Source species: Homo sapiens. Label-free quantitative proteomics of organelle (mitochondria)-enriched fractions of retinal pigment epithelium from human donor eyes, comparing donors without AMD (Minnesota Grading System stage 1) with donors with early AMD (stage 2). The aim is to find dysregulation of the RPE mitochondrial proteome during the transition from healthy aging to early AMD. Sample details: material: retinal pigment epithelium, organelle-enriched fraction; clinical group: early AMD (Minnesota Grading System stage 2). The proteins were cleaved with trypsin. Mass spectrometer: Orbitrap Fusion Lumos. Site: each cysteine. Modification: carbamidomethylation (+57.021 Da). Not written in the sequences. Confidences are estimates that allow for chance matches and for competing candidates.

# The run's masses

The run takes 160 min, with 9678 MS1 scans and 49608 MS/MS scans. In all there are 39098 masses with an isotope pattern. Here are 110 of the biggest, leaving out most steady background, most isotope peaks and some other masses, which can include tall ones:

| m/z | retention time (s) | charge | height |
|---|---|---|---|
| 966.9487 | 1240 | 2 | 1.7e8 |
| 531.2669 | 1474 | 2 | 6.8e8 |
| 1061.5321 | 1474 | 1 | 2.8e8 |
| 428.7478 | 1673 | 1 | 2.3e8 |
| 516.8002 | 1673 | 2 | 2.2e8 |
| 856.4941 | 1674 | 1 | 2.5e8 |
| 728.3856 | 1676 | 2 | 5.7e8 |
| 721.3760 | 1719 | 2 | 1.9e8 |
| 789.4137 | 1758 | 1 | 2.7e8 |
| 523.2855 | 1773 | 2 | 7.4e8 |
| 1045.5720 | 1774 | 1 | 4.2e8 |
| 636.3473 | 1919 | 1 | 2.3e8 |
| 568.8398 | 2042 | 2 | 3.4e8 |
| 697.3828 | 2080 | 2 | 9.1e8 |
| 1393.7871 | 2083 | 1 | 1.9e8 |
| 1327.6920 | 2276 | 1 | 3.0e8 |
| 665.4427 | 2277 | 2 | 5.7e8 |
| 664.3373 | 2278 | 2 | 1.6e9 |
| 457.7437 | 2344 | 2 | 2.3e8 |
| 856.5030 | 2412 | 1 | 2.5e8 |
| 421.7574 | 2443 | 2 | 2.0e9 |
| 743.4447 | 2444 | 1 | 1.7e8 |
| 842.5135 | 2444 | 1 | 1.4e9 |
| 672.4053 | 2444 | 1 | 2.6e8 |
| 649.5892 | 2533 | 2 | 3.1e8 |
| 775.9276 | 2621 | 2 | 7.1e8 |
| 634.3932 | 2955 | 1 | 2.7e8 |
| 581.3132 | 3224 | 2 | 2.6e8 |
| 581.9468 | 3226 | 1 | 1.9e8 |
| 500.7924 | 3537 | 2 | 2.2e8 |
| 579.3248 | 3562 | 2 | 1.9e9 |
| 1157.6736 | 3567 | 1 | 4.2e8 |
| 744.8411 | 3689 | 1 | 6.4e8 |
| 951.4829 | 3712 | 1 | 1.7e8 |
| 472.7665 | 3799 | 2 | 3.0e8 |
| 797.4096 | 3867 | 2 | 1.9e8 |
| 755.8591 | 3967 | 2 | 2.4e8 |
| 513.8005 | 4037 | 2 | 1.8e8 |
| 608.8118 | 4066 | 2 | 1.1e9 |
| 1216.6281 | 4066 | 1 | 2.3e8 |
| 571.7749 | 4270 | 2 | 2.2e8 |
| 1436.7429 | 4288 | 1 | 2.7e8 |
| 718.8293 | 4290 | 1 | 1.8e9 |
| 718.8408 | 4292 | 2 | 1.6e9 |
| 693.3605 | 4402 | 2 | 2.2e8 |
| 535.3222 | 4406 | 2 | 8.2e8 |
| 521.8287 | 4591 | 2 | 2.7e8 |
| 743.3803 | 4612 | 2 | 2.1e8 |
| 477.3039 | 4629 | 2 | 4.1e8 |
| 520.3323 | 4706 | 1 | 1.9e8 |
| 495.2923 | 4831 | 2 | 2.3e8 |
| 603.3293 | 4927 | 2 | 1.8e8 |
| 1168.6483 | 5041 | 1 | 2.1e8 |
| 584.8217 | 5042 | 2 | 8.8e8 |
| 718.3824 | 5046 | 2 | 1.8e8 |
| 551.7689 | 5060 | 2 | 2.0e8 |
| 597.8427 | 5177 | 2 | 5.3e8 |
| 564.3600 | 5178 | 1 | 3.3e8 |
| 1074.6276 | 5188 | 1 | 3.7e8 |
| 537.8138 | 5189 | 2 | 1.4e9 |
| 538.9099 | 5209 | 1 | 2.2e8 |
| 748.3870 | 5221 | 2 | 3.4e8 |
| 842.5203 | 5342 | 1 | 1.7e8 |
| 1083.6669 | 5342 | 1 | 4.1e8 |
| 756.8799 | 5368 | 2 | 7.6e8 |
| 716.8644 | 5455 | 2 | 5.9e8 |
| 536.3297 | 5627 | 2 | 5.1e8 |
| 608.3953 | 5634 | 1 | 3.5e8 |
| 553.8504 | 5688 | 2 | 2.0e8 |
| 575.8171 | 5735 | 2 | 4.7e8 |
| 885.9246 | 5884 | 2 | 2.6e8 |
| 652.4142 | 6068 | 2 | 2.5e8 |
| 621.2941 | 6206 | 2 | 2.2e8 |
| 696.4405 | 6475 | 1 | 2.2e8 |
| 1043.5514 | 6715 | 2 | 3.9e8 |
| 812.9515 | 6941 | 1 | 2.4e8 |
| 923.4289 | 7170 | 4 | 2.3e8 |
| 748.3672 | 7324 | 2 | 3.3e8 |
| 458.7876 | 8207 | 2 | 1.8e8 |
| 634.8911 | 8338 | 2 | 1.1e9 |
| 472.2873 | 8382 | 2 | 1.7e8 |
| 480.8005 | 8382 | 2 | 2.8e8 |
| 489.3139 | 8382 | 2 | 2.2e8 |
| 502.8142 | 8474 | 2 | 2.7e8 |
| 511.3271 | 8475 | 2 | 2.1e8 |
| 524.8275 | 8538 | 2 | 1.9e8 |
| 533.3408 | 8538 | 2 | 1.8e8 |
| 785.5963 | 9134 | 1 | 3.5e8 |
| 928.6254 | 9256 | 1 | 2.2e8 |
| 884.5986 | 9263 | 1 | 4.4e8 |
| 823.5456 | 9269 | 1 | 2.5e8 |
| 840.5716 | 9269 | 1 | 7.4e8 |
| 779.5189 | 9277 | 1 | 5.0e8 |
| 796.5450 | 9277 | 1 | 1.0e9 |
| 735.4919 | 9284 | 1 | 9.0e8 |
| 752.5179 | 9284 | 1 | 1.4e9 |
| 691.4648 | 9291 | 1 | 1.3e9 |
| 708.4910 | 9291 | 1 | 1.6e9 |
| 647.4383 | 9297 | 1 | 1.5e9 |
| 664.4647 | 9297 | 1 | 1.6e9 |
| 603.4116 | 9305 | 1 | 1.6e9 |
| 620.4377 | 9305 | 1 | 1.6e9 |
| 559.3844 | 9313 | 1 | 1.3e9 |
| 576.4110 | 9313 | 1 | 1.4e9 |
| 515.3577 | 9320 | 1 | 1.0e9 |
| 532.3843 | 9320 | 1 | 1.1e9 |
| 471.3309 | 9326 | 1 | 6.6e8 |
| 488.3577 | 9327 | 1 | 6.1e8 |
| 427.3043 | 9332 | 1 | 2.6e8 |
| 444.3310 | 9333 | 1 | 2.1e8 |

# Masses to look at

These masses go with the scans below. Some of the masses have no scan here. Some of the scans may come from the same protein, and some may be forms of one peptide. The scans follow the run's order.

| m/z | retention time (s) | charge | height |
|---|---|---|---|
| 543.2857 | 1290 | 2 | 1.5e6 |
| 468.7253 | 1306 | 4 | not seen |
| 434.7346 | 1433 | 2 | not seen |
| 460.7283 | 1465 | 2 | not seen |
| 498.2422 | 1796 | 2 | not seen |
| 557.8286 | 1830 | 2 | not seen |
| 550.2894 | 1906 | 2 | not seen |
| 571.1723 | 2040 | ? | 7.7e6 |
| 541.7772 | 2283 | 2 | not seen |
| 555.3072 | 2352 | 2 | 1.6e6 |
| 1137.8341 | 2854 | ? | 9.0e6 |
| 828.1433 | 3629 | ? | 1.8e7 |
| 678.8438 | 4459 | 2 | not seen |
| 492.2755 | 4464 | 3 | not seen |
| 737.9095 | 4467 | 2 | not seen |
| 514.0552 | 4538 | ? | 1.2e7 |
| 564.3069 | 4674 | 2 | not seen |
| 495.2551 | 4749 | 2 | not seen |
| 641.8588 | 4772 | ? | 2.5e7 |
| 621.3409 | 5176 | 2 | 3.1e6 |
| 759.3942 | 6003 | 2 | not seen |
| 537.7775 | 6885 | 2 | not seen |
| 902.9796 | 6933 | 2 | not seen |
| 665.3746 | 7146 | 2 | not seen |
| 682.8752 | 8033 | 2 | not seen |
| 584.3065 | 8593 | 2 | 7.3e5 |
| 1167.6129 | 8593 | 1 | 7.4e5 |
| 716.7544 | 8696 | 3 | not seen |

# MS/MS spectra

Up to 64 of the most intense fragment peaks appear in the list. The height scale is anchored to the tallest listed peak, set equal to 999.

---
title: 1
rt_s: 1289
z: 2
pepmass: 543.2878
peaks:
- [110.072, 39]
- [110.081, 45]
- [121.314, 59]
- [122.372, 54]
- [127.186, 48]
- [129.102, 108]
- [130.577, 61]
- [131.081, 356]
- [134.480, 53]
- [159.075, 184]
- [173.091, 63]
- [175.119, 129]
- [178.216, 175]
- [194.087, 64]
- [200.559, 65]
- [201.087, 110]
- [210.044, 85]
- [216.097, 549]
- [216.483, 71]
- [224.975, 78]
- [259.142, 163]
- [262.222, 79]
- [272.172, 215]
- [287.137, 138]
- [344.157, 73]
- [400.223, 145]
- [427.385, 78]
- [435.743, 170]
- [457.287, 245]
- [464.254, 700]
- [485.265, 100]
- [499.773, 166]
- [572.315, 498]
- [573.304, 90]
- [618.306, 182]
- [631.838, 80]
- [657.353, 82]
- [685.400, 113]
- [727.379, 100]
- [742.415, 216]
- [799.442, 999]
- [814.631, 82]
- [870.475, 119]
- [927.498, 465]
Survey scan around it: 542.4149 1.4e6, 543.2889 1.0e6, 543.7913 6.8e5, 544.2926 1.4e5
Peptide matches:
* SAGAGGIDGKPR (almost certain, 99%)
Annotated peaks:
131.081  a2
159.075  b2
175.119  y1
216.097  b3
259.142  a4
272.172  y2
287.137  b4
344.157  b5
400.223  y8^2+
435.743  y9^2+
457.287  y4
464.254  y10^2+
499.773  y11^2+
572.315  y5
685.400  y6
742.415  y7
799.442  y8
870.475  y9
927.498  y10

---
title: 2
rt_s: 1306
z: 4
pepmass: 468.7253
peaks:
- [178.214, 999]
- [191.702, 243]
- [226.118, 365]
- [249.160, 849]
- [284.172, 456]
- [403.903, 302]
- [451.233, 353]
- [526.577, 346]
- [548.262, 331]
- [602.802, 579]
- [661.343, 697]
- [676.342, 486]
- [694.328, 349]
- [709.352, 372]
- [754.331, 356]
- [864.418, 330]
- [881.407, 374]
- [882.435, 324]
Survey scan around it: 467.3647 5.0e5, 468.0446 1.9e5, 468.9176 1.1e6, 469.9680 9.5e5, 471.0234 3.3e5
Peptide matches:
* YLCNSPQKPNDRDHK (about even, 60%)
* something unlisted (about even, 40%)
Annotated peaks:
249.160  a2
284.172  y2
661.343  y11^2+
709.352  y12-H2O^2+
881.407  y7

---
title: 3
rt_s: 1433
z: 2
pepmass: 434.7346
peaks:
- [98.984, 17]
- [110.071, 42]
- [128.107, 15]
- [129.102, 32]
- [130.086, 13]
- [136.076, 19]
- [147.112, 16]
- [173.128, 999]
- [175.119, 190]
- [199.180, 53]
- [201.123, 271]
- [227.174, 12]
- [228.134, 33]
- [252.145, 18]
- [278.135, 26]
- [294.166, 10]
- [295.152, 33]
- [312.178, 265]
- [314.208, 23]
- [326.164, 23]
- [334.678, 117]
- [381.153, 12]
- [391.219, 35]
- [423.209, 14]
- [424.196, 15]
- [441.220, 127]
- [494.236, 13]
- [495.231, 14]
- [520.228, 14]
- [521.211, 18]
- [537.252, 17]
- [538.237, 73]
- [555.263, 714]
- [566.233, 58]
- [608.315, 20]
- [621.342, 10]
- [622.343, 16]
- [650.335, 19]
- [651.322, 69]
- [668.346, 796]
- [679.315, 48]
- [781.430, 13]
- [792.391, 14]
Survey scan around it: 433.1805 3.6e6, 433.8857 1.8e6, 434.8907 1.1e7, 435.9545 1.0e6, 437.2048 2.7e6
Peptide matches:
* SLINEHR (almost certain, 99%)
Annotated peaks:
110.071  imm(H)
173.128  a2
175.119  y1
199.180  int LI-CO
201.123  b2
227.174  int LI
228.134  int IN
278.135  y4^2+
294.166  y2-H2O
295.152  y2-NH3
312.178  y2
314.208  b3
326.164  y5-NH3^2+
334.678  y5^2+
381.153  int NEH
391.219  y6^2+
423.209  y3-H2O
424.196  y3-NH3
441.220  y3
494.236  int INEH
537.252  y4-H2O
538.237  y4-NH3
555.263  y4
650.335  y5-H2O
651.322  y5-NH3
668.346  y5
781.430  y6

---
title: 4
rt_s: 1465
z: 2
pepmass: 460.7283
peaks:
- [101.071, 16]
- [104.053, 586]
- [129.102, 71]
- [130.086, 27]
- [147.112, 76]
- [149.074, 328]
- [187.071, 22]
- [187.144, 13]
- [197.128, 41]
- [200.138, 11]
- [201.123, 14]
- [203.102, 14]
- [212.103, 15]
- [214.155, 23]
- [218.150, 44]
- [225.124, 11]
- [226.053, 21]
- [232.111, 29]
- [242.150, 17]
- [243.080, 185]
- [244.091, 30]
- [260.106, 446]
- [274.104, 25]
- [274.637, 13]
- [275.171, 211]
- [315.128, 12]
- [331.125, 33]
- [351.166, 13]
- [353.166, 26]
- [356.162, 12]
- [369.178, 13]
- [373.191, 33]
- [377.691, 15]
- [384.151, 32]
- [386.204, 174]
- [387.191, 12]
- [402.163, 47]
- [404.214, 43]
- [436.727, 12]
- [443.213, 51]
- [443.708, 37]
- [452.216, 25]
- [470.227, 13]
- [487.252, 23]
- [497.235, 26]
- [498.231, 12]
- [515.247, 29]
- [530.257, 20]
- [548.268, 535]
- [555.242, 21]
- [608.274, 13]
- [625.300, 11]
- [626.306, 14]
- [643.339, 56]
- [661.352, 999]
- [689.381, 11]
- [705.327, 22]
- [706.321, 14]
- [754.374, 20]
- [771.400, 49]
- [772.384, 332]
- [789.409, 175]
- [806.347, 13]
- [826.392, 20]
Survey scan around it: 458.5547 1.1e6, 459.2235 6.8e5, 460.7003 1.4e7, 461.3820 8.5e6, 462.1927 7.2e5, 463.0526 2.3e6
Peptide matches:
* MQLSGEGAK (almost certain, 99%)
Annotated peaks:
101.071  imm(Q)
104.053  imm(M)
129.102  y1-H2O
130.086  y1-NH3
147.112  y1
187.071  int GE
200.138  y2-H2O
201.123  y2-NH3
214.155  int QL-CO
218.150  y2
232.111  a2
242.150  int QL
243.080  b2-NH3
244.091  int GEG
260.106  b2
274.104  int SGE
274.637  y6^2+
275.171  y3
315.128  int GEGA
331.125  int SGEG
356.162  b3-NH3
373.191  b3
386.204  y4-H2O
387.191  y4-NH3
404.214  y4
452.216  precursor-NH3^2+
530.257  y6-H2O
548.268  y6
643.339  y7-H2O
661.352  y7
771.400  y8-H2O
772.384  y8-NH3
789.409  y8

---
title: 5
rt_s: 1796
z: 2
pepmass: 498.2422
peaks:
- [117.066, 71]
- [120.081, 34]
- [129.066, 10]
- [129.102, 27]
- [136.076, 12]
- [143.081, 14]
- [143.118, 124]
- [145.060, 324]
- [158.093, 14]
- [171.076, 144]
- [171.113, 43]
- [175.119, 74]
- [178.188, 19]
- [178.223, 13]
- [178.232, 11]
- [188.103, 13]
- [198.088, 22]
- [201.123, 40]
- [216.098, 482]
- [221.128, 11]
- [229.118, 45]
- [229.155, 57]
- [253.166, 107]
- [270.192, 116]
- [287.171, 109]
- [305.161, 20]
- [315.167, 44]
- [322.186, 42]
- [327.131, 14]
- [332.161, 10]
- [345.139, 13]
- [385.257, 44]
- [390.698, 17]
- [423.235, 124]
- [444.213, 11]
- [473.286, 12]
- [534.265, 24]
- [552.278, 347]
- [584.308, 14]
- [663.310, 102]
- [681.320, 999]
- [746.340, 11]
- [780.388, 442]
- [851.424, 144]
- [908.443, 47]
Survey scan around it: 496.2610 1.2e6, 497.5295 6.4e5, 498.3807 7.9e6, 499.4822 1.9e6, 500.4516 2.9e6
Peptide matches:
* SGAVEETFR (almost certain, 99%)
Annotated peaks:
117.066  a2
120.081  imm(F)
129.066  int GA
143.118  int AV-CO
145.060  b2
158.093  y1-NH3
171.113  int AV
175.119  y1
188.103  a3
198.088  b3-H2O
201.123  int VE-CO
216.098  b3
229.118  int VE
287.171  a4
305.161  y2-NH3
315.167  b4
322.186  y2
332.161  y5-H2O^2+
390.698  y6^2+
423.235  y3
444.213  b5
534.265  y4-H2O
552.278  y4
663.310  y5-H2O
681.320  y5
780.388  y6
851.424  y7
908.443  y8

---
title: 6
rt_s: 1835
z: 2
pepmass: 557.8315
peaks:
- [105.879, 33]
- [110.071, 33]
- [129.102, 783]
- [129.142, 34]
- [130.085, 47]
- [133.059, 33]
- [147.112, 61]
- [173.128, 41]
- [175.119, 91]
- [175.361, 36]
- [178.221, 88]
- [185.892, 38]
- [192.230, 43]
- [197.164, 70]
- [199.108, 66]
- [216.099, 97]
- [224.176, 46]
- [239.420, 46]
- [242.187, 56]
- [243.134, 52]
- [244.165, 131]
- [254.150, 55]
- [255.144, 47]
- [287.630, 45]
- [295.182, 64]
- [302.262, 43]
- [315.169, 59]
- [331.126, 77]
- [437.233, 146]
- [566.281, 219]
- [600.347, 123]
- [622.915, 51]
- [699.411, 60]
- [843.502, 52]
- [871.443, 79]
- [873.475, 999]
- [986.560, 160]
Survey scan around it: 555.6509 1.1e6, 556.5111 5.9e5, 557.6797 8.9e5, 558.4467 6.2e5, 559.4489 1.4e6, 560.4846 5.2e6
Peptide matches:
* KISSVGSALPR (almost certain, 99%)
Annotated peaks:
175.119  y1
216.099  int GSA
224.176  b2-H2O
242.187  b2
255.144  y2-NH3
600.347  y6
699.411  y7
843.502  b9
873.475  y9
986.560  y10

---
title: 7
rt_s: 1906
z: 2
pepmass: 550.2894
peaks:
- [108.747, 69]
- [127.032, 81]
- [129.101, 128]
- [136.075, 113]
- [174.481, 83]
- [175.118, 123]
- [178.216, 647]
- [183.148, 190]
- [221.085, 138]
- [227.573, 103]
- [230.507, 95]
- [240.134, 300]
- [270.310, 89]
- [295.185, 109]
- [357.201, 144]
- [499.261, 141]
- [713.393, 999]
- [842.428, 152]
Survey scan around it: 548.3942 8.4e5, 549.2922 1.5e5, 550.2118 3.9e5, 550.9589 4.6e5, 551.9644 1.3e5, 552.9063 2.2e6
Peptide matches:
* GTVEPQLEAR (highly likely, 85%)
* something unlisted (less likely, 15%)
Annotated peaks:
175.118  y1
240.134  b3-H2O
357.201  y6^2+
713.393  y6
842.428  y7

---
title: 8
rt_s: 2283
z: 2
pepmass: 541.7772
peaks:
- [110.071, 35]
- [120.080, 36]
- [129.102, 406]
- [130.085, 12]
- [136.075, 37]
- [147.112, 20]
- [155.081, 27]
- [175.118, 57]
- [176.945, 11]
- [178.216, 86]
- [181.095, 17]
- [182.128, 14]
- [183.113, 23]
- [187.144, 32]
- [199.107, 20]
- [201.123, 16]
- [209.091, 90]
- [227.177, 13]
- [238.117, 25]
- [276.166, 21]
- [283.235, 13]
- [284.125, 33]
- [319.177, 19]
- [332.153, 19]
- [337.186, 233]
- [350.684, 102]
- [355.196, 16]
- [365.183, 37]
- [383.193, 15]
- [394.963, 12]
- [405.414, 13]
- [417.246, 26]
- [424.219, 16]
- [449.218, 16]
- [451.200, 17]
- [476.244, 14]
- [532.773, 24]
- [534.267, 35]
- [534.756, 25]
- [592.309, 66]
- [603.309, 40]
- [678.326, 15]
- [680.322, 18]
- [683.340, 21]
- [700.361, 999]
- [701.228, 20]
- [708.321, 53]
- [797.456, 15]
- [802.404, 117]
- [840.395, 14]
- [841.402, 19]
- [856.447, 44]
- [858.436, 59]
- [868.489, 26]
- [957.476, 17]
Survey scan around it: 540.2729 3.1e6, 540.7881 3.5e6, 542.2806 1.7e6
Peptide matches:
* EPGVPGELER (almost certain, 99%)
Annotated peaks:
155.081  int PG
175.118  y1
199.107  a2
209.091  b2-H2O
284.125  b3
350.684  y6^2+
355.196  a4
365.183  b4-H2O
383.193  b4
417.246  y3
532.773  precursor-H2O^2+
603.309  y5
683.340  y6-NH3
700.361  y6
856.447  y8

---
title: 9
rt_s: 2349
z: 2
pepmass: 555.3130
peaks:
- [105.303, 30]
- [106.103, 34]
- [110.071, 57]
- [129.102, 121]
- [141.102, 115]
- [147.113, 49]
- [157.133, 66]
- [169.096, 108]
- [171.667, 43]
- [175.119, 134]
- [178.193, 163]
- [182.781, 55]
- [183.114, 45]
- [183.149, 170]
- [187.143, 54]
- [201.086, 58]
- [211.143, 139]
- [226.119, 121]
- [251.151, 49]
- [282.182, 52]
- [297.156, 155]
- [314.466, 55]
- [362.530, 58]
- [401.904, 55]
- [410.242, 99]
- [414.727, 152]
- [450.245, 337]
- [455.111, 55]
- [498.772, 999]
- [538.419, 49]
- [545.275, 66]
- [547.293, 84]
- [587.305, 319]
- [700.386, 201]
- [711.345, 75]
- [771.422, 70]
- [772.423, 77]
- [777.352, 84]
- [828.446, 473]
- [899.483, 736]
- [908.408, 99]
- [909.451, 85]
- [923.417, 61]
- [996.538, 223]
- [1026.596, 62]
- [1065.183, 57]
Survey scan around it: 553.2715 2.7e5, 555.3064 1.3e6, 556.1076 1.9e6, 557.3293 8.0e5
Peptide matches:
* LPAGAIHFQR (almost certain, 99%)
Annotated peaks:
110.071  imm(H)
141.102  int PA-CO
169.096  int PA
175.119  y1
183.149  a2
211.143  b2
226.119  int PAG
251.151  int IH
282.182  b3
297.156  int PAGA
410.242  b5
414.727  y7^2+
450.245  y3
498.772  y9^2+
587.305  y4
700.386  y5
771.422  y6
828.446  y7
899.483  y8
996.538  y9

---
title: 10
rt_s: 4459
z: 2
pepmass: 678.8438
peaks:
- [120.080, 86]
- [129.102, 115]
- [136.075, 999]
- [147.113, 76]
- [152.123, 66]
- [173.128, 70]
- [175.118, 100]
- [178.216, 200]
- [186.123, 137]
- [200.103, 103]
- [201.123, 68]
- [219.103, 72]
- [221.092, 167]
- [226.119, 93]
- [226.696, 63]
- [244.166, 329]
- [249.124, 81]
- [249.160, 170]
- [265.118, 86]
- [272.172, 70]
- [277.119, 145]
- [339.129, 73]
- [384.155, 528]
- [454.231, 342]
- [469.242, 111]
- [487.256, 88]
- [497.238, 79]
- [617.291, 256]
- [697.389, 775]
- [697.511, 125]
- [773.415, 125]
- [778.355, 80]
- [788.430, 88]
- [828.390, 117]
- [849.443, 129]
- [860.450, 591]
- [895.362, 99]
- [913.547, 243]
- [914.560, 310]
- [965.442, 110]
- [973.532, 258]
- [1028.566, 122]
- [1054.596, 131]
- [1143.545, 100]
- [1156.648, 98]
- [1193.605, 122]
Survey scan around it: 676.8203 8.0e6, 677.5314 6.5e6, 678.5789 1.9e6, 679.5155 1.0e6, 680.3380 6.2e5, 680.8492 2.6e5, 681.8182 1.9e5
Peptide matches:
* YGYIYPLQDPK (almost certain, 99%)
Annotated peaks:
129.102  y1-H2O
136.075  imm(Y)
147.113  y1
221.092  b2
244.166  y2
384.155  b3
454.231  int PLQD
469.242  y4-H2O
487.256  y4
497.238  b4
697.389  y6
860.450  y7
973.532  y8

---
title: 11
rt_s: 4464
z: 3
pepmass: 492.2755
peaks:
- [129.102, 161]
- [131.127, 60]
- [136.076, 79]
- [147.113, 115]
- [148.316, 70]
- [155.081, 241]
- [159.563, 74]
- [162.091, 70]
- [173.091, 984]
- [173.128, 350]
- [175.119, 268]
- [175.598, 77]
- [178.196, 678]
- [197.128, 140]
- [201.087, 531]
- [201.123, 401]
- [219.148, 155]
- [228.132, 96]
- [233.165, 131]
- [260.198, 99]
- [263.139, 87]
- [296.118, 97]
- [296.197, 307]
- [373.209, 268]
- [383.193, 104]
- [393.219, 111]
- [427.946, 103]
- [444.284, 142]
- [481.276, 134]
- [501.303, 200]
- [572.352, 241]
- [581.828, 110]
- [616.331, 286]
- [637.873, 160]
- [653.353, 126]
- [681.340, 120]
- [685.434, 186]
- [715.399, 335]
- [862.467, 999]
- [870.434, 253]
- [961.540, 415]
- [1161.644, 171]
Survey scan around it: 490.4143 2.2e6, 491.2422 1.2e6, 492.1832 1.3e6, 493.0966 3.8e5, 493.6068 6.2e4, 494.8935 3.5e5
Peptide matches:
* AELSLVFVDKPEK (almost certain, 99%)
Annotated peaks:
129.102  y1-H2O
147.113  y1
173.091  a2
173.128  int LS-CO
201.087  b2
201.123  int LS
373.209  y3
383.193  b4-H2O
481.276  y8^2+
501.303  y4
616.331  y5
637.873  y11^2+
715.399  y6
862.467  y7
961.540  y8
1161.644  y10

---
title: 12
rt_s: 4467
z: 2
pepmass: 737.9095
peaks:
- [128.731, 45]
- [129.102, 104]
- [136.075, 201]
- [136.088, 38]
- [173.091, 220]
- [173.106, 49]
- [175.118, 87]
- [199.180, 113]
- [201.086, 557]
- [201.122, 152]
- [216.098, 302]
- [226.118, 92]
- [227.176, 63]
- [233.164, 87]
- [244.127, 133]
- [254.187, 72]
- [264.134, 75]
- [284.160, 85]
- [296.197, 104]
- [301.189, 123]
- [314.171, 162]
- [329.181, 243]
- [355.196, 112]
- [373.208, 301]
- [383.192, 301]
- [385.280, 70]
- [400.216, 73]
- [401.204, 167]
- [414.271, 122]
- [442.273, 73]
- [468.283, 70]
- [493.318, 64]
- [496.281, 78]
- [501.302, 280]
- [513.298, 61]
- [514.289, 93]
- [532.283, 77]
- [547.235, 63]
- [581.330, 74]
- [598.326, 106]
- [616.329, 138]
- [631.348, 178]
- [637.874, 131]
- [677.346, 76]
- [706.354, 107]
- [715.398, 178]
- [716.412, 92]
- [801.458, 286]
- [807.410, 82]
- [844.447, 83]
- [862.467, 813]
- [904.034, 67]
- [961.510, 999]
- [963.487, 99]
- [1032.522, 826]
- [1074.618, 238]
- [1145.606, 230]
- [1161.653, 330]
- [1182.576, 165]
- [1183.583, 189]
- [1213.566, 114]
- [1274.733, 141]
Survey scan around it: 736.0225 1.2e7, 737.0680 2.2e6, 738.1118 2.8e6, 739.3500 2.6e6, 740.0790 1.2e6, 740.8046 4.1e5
The same neutral mass as scan 11, in a different charge state and at about the same time. The peaks in common include scan 11's b2, y3, y4, y5, y6, y7, y10 and y11^2+.
Peptide matches:
* AELSLVFVDKPEK (almost certain, 99%)
Annotated peaks:
129.102  y1-H2O
173.091  a2
201.086  b2
201.122  int LS
244.127  int DK
314.171  b3
355.196  y3-H2O
373.208  y3
383.192  b4-H2O
401.204  b4
496.281  b5-H2O
501.302  y4
514.289  b5
581.330  y10^2+
598.326  y5-H2O
616.329  y5
637.874  y11^2+
715.398  y6
862.467  y7
1074.618  y9
1161.653  y10
1274.733  y11

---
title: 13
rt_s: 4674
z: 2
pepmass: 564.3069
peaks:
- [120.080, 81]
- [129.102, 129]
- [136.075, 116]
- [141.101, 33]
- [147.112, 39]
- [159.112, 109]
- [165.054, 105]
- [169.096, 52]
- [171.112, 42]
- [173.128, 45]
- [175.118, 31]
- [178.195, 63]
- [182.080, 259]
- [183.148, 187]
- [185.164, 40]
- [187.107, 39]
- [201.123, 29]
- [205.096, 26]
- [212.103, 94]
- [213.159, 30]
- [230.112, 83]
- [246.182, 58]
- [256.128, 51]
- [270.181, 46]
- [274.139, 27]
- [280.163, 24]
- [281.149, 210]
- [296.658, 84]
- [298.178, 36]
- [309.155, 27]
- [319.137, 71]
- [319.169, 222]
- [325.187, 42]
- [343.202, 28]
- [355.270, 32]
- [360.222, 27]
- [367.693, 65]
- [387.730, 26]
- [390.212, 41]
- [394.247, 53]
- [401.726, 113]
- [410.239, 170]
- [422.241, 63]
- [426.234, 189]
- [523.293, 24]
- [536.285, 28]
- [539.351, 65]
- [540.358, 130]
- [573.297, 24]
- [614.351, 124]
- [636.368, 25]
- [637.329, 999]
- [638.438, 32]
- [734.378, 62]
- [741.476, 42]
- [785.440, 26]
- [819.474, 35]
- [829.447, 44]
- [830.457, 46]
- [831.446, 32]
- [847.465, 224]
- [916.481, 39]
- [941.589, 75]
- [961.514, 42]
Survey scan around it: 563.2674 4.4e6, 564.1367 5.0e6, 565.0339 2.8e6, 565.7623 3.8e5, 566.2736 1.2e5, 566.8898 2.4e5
Peptide matches:
* TPVQPNPIVY (almost certain, 98%)
Annotated peaks:
136.075  imm(Y)
171.112  a2
182.080  y1
185.164  int IV-CO
212.103  int PN
213.159  int IV
270.181  a3
280.163  b3-H2O
281.149  y2
298.178  b3
309.155  int PNP
325.187  int PVQ
422.241  int PVQP
426.234  b4
523.293  b5
536.285  int PVQPN
637.329  b6
734.378  b7
819.474  a8
829.447  b8-H2O
830.457  b8-H2O isotope
847.465  b8

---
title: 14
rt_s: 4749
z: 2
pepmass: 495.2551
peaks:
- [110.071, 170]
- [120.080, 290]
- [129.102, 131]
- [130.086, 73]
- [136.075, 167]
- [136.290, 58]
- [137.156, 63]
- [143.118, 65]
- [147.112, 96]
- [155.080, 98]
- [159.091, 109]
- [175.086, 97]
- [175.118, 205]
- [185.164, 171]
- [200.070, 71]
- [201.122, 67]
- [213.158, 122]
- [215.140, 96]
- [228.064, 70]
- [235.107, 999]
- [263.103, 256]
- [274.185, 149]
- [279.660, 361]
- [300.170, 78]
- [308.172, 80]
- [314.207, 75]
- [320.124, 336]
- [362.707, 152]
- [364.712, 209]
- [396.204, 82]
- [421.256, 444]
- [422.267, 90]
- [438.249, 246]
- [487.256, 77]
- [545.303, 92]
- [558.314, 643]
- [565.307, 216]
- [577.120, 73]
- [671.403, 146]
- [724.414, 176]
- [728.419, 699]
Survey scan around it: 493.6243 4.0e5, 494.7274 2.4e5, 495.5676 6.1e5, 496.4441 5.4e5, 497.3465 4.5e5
Peptide matches: no confident match

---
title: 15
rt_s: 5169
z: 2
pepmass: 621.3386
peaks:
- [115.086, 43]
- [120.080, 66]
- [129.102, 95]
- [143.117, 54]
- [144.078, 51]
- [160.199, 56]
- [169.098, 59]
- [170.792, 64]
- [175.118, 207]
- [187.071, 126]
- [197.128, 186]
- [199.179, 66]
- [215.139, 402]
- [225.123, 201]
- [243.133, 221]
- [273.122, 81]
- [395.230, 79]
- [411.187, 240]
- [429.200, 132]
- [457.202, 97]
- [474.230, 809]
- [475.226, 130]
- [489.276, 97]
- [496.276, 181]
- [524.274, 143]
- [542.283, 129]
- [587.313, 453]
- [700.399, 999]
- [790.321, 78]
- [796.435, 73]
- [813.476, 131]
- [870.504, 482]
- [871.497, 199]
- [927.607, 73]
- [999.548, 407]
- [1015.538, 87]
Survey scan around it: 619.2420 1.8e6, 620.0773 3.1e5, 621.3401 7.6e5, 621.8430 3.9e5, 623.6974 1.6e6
Peptide matches:
* ELEGILLPSDR (almost certain, 99%)
Annotated peaks:
175.118  y1
187.071  int EG
215.139  a2
225.123  b2-H2O
243.133  b2
273.122  y2-NH3
411.187  b4-H2O
429.200  b4
457.202  y4-NH3
474.230  y4
524.274  b5-H2O
542.283  b5
587.313  y5
700.399  y6
813.476  y7
870.504  y8
999.548  y9

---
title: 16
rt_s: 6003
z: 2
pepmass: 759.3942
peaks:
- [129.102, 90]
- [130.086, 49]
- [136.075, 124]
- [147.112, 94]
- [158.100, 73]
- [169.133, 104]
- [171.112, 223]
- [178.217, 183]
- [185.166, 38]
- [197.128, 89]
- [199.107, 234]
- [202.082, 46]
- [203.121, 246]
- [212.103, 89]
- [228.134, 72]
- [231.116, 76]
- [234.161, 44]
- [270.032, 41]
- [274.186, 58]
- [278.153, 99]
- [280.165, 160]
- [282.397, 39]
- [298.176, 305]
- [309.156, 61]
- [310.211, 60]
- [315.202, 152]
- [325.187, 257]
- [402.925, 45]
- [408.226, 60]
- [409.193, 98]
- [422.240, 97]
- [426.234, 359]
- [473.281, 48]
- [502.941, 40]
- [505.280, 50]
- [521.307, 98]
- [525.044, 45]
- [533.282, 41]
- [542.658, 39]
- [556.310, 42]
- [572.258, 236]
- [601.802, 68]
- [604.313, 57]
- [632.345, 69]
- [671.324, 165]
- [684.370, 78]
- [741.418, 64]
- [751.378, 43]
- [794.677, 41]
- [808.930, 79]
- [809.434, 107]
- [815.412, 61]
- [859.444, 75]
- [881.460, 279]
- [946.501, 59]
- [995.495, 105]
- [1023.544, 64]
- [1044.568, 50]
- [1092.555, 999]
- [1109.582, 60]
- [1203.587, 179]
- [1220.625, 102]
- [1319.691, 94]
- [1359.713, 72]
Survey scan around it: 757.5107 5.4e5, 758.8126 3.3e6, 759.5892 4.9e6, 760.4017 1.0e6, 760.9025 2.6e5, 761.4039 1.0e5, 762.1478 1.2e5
Compared with scan 13, the neutral mass is about 390.17 Da heavier. The peaks in common include that scan's b3 and b4. Shifted by that mass: that scan's y1 to 572.258 (y4 here), y2 to 671.324 (y5 here).
Peptide matches:
* TPVQPNPIVYMMK (almost certain, 99%)
Annotated peaks:
129.102  y1-H2O
130.086  y1-NH3
136.075  imm(Y)
147.112  y1
169.133  int PV-CO
171.112  a2
197.128  int PV
199.107  b2
212.103  int PN
228.134  int VQ
278.153  y2
280.165  b3-H2O
298.176  b3
309.156  int PNP
310.211  int PIV
325.187  int PVQ
408.226  b4-H2O
409.193  y3
422.240  int PVQP
426.234  b4
505.280  b5-H2O
521.307  int PNPIV
572.258  y4
604.313  int PIVYM
671.324  y5
684.370  int PNPIVY
881.460  y7
995.495  y8
1092.555  y9
1203.587  y10-NH3
1220.625  y10
1319.691  y11

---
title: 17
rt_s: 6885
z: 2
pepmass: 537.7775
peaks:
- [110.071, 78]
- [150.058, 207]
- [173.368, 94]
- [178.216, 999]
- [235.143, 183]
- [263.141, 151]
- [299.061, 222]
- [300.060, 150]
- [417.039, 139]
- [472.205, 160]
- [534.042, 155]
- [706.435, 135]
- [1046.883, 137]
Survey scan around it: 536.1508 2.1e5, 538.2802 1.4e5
Peptide matches:
* VDQEIINIM (highly likely, 85%)
* something unlisted (less likely, 15%)
Annotated peaks:
150.058  y1
263.141  y2
472.205  b4

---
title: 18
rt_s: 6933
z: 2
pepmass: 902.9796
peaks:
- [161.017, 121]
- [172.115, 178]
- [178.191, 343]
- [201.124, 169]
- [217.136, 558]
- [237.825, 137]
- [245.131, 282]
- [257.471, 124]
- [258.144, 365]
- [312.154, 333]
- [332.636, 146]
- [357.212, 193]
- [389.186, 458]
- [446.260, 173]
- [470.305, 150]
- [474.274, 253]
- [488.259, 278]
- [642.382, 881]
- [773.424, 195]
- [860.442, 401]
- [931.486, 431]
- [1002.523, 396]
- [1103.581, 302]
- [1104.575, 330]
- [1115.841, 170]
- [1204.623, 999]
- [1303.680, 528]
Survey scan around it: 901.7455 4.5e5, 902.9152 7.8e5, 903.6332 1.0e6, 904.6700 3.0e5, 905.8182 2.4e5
Peptide matches:
* MISGLVTTAASMPVDIAK (almost certain, 99%)
Annotated peaks:
201.124  y2-NH3
217.136  a2
245.131  b2
258.144  int ISG
312.154  int PVD
357.212  int SGLV
389.186  b4
446.260  y4
642.382  y6
773.424  y7
860.442  y8
931.486  y9
1002.523  y10
1103.581  y11
1104.575  y11 isotope
1204.623  y12
1303.680  y13

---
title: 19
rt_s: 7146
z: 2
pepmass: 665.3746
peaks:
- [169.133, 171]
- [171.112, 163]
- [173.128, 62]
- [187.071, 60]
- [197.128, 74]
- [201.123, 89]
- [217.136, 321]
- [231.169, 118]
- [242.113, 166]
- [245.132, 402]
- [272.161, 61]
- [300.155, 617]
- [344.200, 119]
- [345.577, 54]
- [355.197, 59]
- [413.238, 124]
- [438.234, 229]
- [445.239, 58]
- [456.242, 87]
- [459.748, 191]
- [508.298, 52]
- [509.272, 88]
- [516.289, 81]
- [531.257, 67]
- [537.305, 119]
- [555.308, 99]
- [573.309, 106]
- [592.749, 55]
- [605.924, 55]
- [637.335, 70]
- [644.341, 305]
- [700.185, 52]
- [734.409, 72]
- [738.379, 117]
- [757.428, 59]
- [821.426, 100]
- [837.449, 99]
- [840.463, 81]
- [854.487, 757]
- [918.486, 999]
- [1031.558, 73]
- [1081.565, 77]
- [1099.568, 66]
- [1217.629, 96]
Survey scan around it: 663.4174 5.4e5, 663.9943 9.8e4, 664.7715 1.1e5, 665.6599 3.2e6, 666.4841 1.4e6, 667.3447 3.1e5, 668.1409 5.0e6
Peptide matches:
* LMVTGAAPVSATVL (almost certain, 99%)
Annotated peaks:
217.136  a2
231.169  y2
245.132  b2
272.161  int ATV
344.200  b3
355.197  int APVS
456.242  int PVSAT
555.308  int PVSATV
573.309  b6
644.341  b7
840.463  b9
1081.565  b12-H2O
1099.568  b12

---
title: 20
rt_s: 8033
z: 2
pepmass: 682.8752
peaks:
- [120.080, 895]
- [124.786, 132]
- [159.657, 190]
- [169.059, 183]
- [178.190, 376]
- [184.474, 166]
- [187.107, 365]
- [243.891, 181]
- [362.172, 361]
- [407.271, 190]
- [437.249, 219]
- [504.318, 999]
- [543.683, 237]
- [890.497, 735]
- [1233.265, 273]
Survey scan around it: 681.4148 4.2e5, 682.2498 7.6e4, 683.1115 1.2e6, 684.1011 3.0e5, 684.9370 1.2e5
Peptide matches:
* DVFLGETVPFIK (highly likely, 90%)
Annotated peaks:
120.080  imm(F)
187.107  a2
362.172  b3
407.271  y3
504.318  y4
890.497  y8

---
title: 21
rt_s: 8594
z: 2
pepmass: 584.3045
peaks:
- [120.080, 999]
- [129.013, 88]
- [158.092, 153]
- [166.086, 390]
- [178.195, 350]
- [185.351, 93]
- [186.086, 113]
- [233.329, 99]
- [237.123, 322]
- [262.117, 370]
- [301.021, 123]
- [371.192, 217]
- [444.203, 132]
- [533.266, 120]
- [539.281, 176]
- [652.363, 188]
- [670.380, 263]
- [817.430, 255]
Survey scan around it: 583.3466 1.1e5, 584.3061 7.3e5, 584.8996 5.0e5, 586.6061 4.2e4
Peptide matches:
* QEIVSLFNAF (almost certain, 99%)
Annotated peaks:
120.080  imm(F)
158.092  int NA-CO
166.086  y1
186.086  int NA
237.123  y2
262.117  int FN
371.192  b3
539.281  b5-H2O
652.363  b6-H2O
670.380  b6

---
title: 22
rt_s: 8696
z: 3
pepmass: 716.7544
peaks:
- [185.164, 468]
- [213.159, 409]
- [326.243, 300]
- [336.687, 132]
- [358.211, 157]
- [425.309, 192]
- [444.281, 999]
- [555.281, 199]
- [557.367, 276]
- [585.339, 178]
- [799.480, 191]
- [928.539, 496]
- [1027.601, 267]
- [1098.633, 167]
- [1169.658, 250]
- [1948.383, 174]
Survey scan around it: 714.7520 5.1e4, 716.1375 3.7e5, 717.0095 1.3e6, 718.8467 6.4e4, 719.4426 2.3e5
Peptide matches:
* VLLVSPELQAAVEEILPSLK (almost certain, 99%)
Annotated peaks:
185.164  a2
213.159  b2
326.243  b3
425.309  b4
444.281  y4
557.367  y5
585.339  y11^2+
799.480  y7
928.539  y8
1027.601  y9
1098.633  y10
1169.658  y11

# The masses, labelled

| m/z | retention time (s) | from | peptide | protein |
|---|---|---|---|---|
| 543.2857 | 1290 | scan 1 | SAGAGGIDGKPR | SLC25A11 |
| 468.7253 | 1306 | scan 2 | YLCNSPQKPNDRDHK (uncertain) | SLC27A2, if the peptide is right |
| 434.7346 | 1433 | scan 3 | SLINEHR | TPP1 |
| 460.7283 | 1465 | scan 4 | MQLSGEGAK | SLC25A11 |
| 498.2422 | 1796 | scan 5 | SGAVEETFR | HSDL2 |
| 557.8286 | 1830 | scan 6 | KISSVGSALPR | PIP4P2 |
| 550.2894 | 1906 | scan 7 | GTVEPQLEAR | FLNA |
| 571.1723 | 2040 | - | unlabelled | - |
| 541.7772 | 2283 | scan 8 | EPGVPGELER | MYH14 |
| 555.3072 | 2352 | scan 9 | LPAGAIHFQR | OS9 |
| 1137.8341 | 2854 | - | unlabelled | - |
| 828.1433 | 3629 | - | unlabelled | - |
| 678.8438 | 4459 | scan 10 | YGYIYPLQDPK | RGS9 |
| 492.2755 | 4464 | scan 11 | AELSLVFVDKPEK | ACSL1 |
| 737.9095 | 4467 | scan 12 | AELSLVFVDKPEK | ACSL1 |
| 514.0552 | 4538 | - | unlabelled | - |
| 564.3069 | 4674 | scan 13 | TPVQPNPIVY | NDUFB10 |
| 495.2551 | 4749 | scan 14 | unlabelled | - |
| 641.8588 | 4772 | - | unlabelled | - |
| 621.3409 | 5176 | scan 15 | ELEGILLPSDR | OS9 |
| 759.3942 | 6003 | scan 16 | TPVQPNPIVYMMK | NDUFB10 |
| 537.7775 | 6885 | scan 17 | VDQEIINIM | NDUFB10 |
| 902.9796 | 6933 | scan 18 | MISGLVTTAASMPVDIAK | SLC25A11 |
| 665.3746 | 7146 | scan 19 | LMVTGAAPVSATVL | ACSL1 |
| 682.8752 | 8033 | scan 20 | DVFLGETVPFIK | PDZD8 |
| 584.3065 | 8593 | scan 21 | QEIVSLFNAF | ERO1A |
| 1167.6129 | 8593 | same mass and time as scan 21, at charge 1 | QEIVSLFNAF | ERO1A |
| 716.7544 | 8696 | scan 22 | VLLVSPELQAAVEEILPSLK | SLC27A2 |

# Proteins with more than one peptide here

- Scans 1, 4 and 18: 3 peptides of Mitochondrial 2-oxoglutarate/malate carrier protein (SLC25A11, Q02978). These scans cover residues 6-17, 49-57 and 227-244 of its 314 residues.
- Scans 9 and 15: 2 peptides of Protein OS-9 (OS9, Q13438). These scans cover residues 75-84 and 439-449 of its 667 residues.
- Scans 11, 12 and 19: 2 peptides of Long-chain-fatty-acid--CoA ligase 1 (ACSL1, P33121). These scans cover residues 193-205 and 430-443 of its 698 residues.
- Scans 13, 16 and 17: 3 peptides of NADH dehydrogenase [ubiquinone] 1 beta subcomplex subunit 10 (NDUFB10, O96000). These scans cover residues 17-29 and 92-100 of its 172 residues.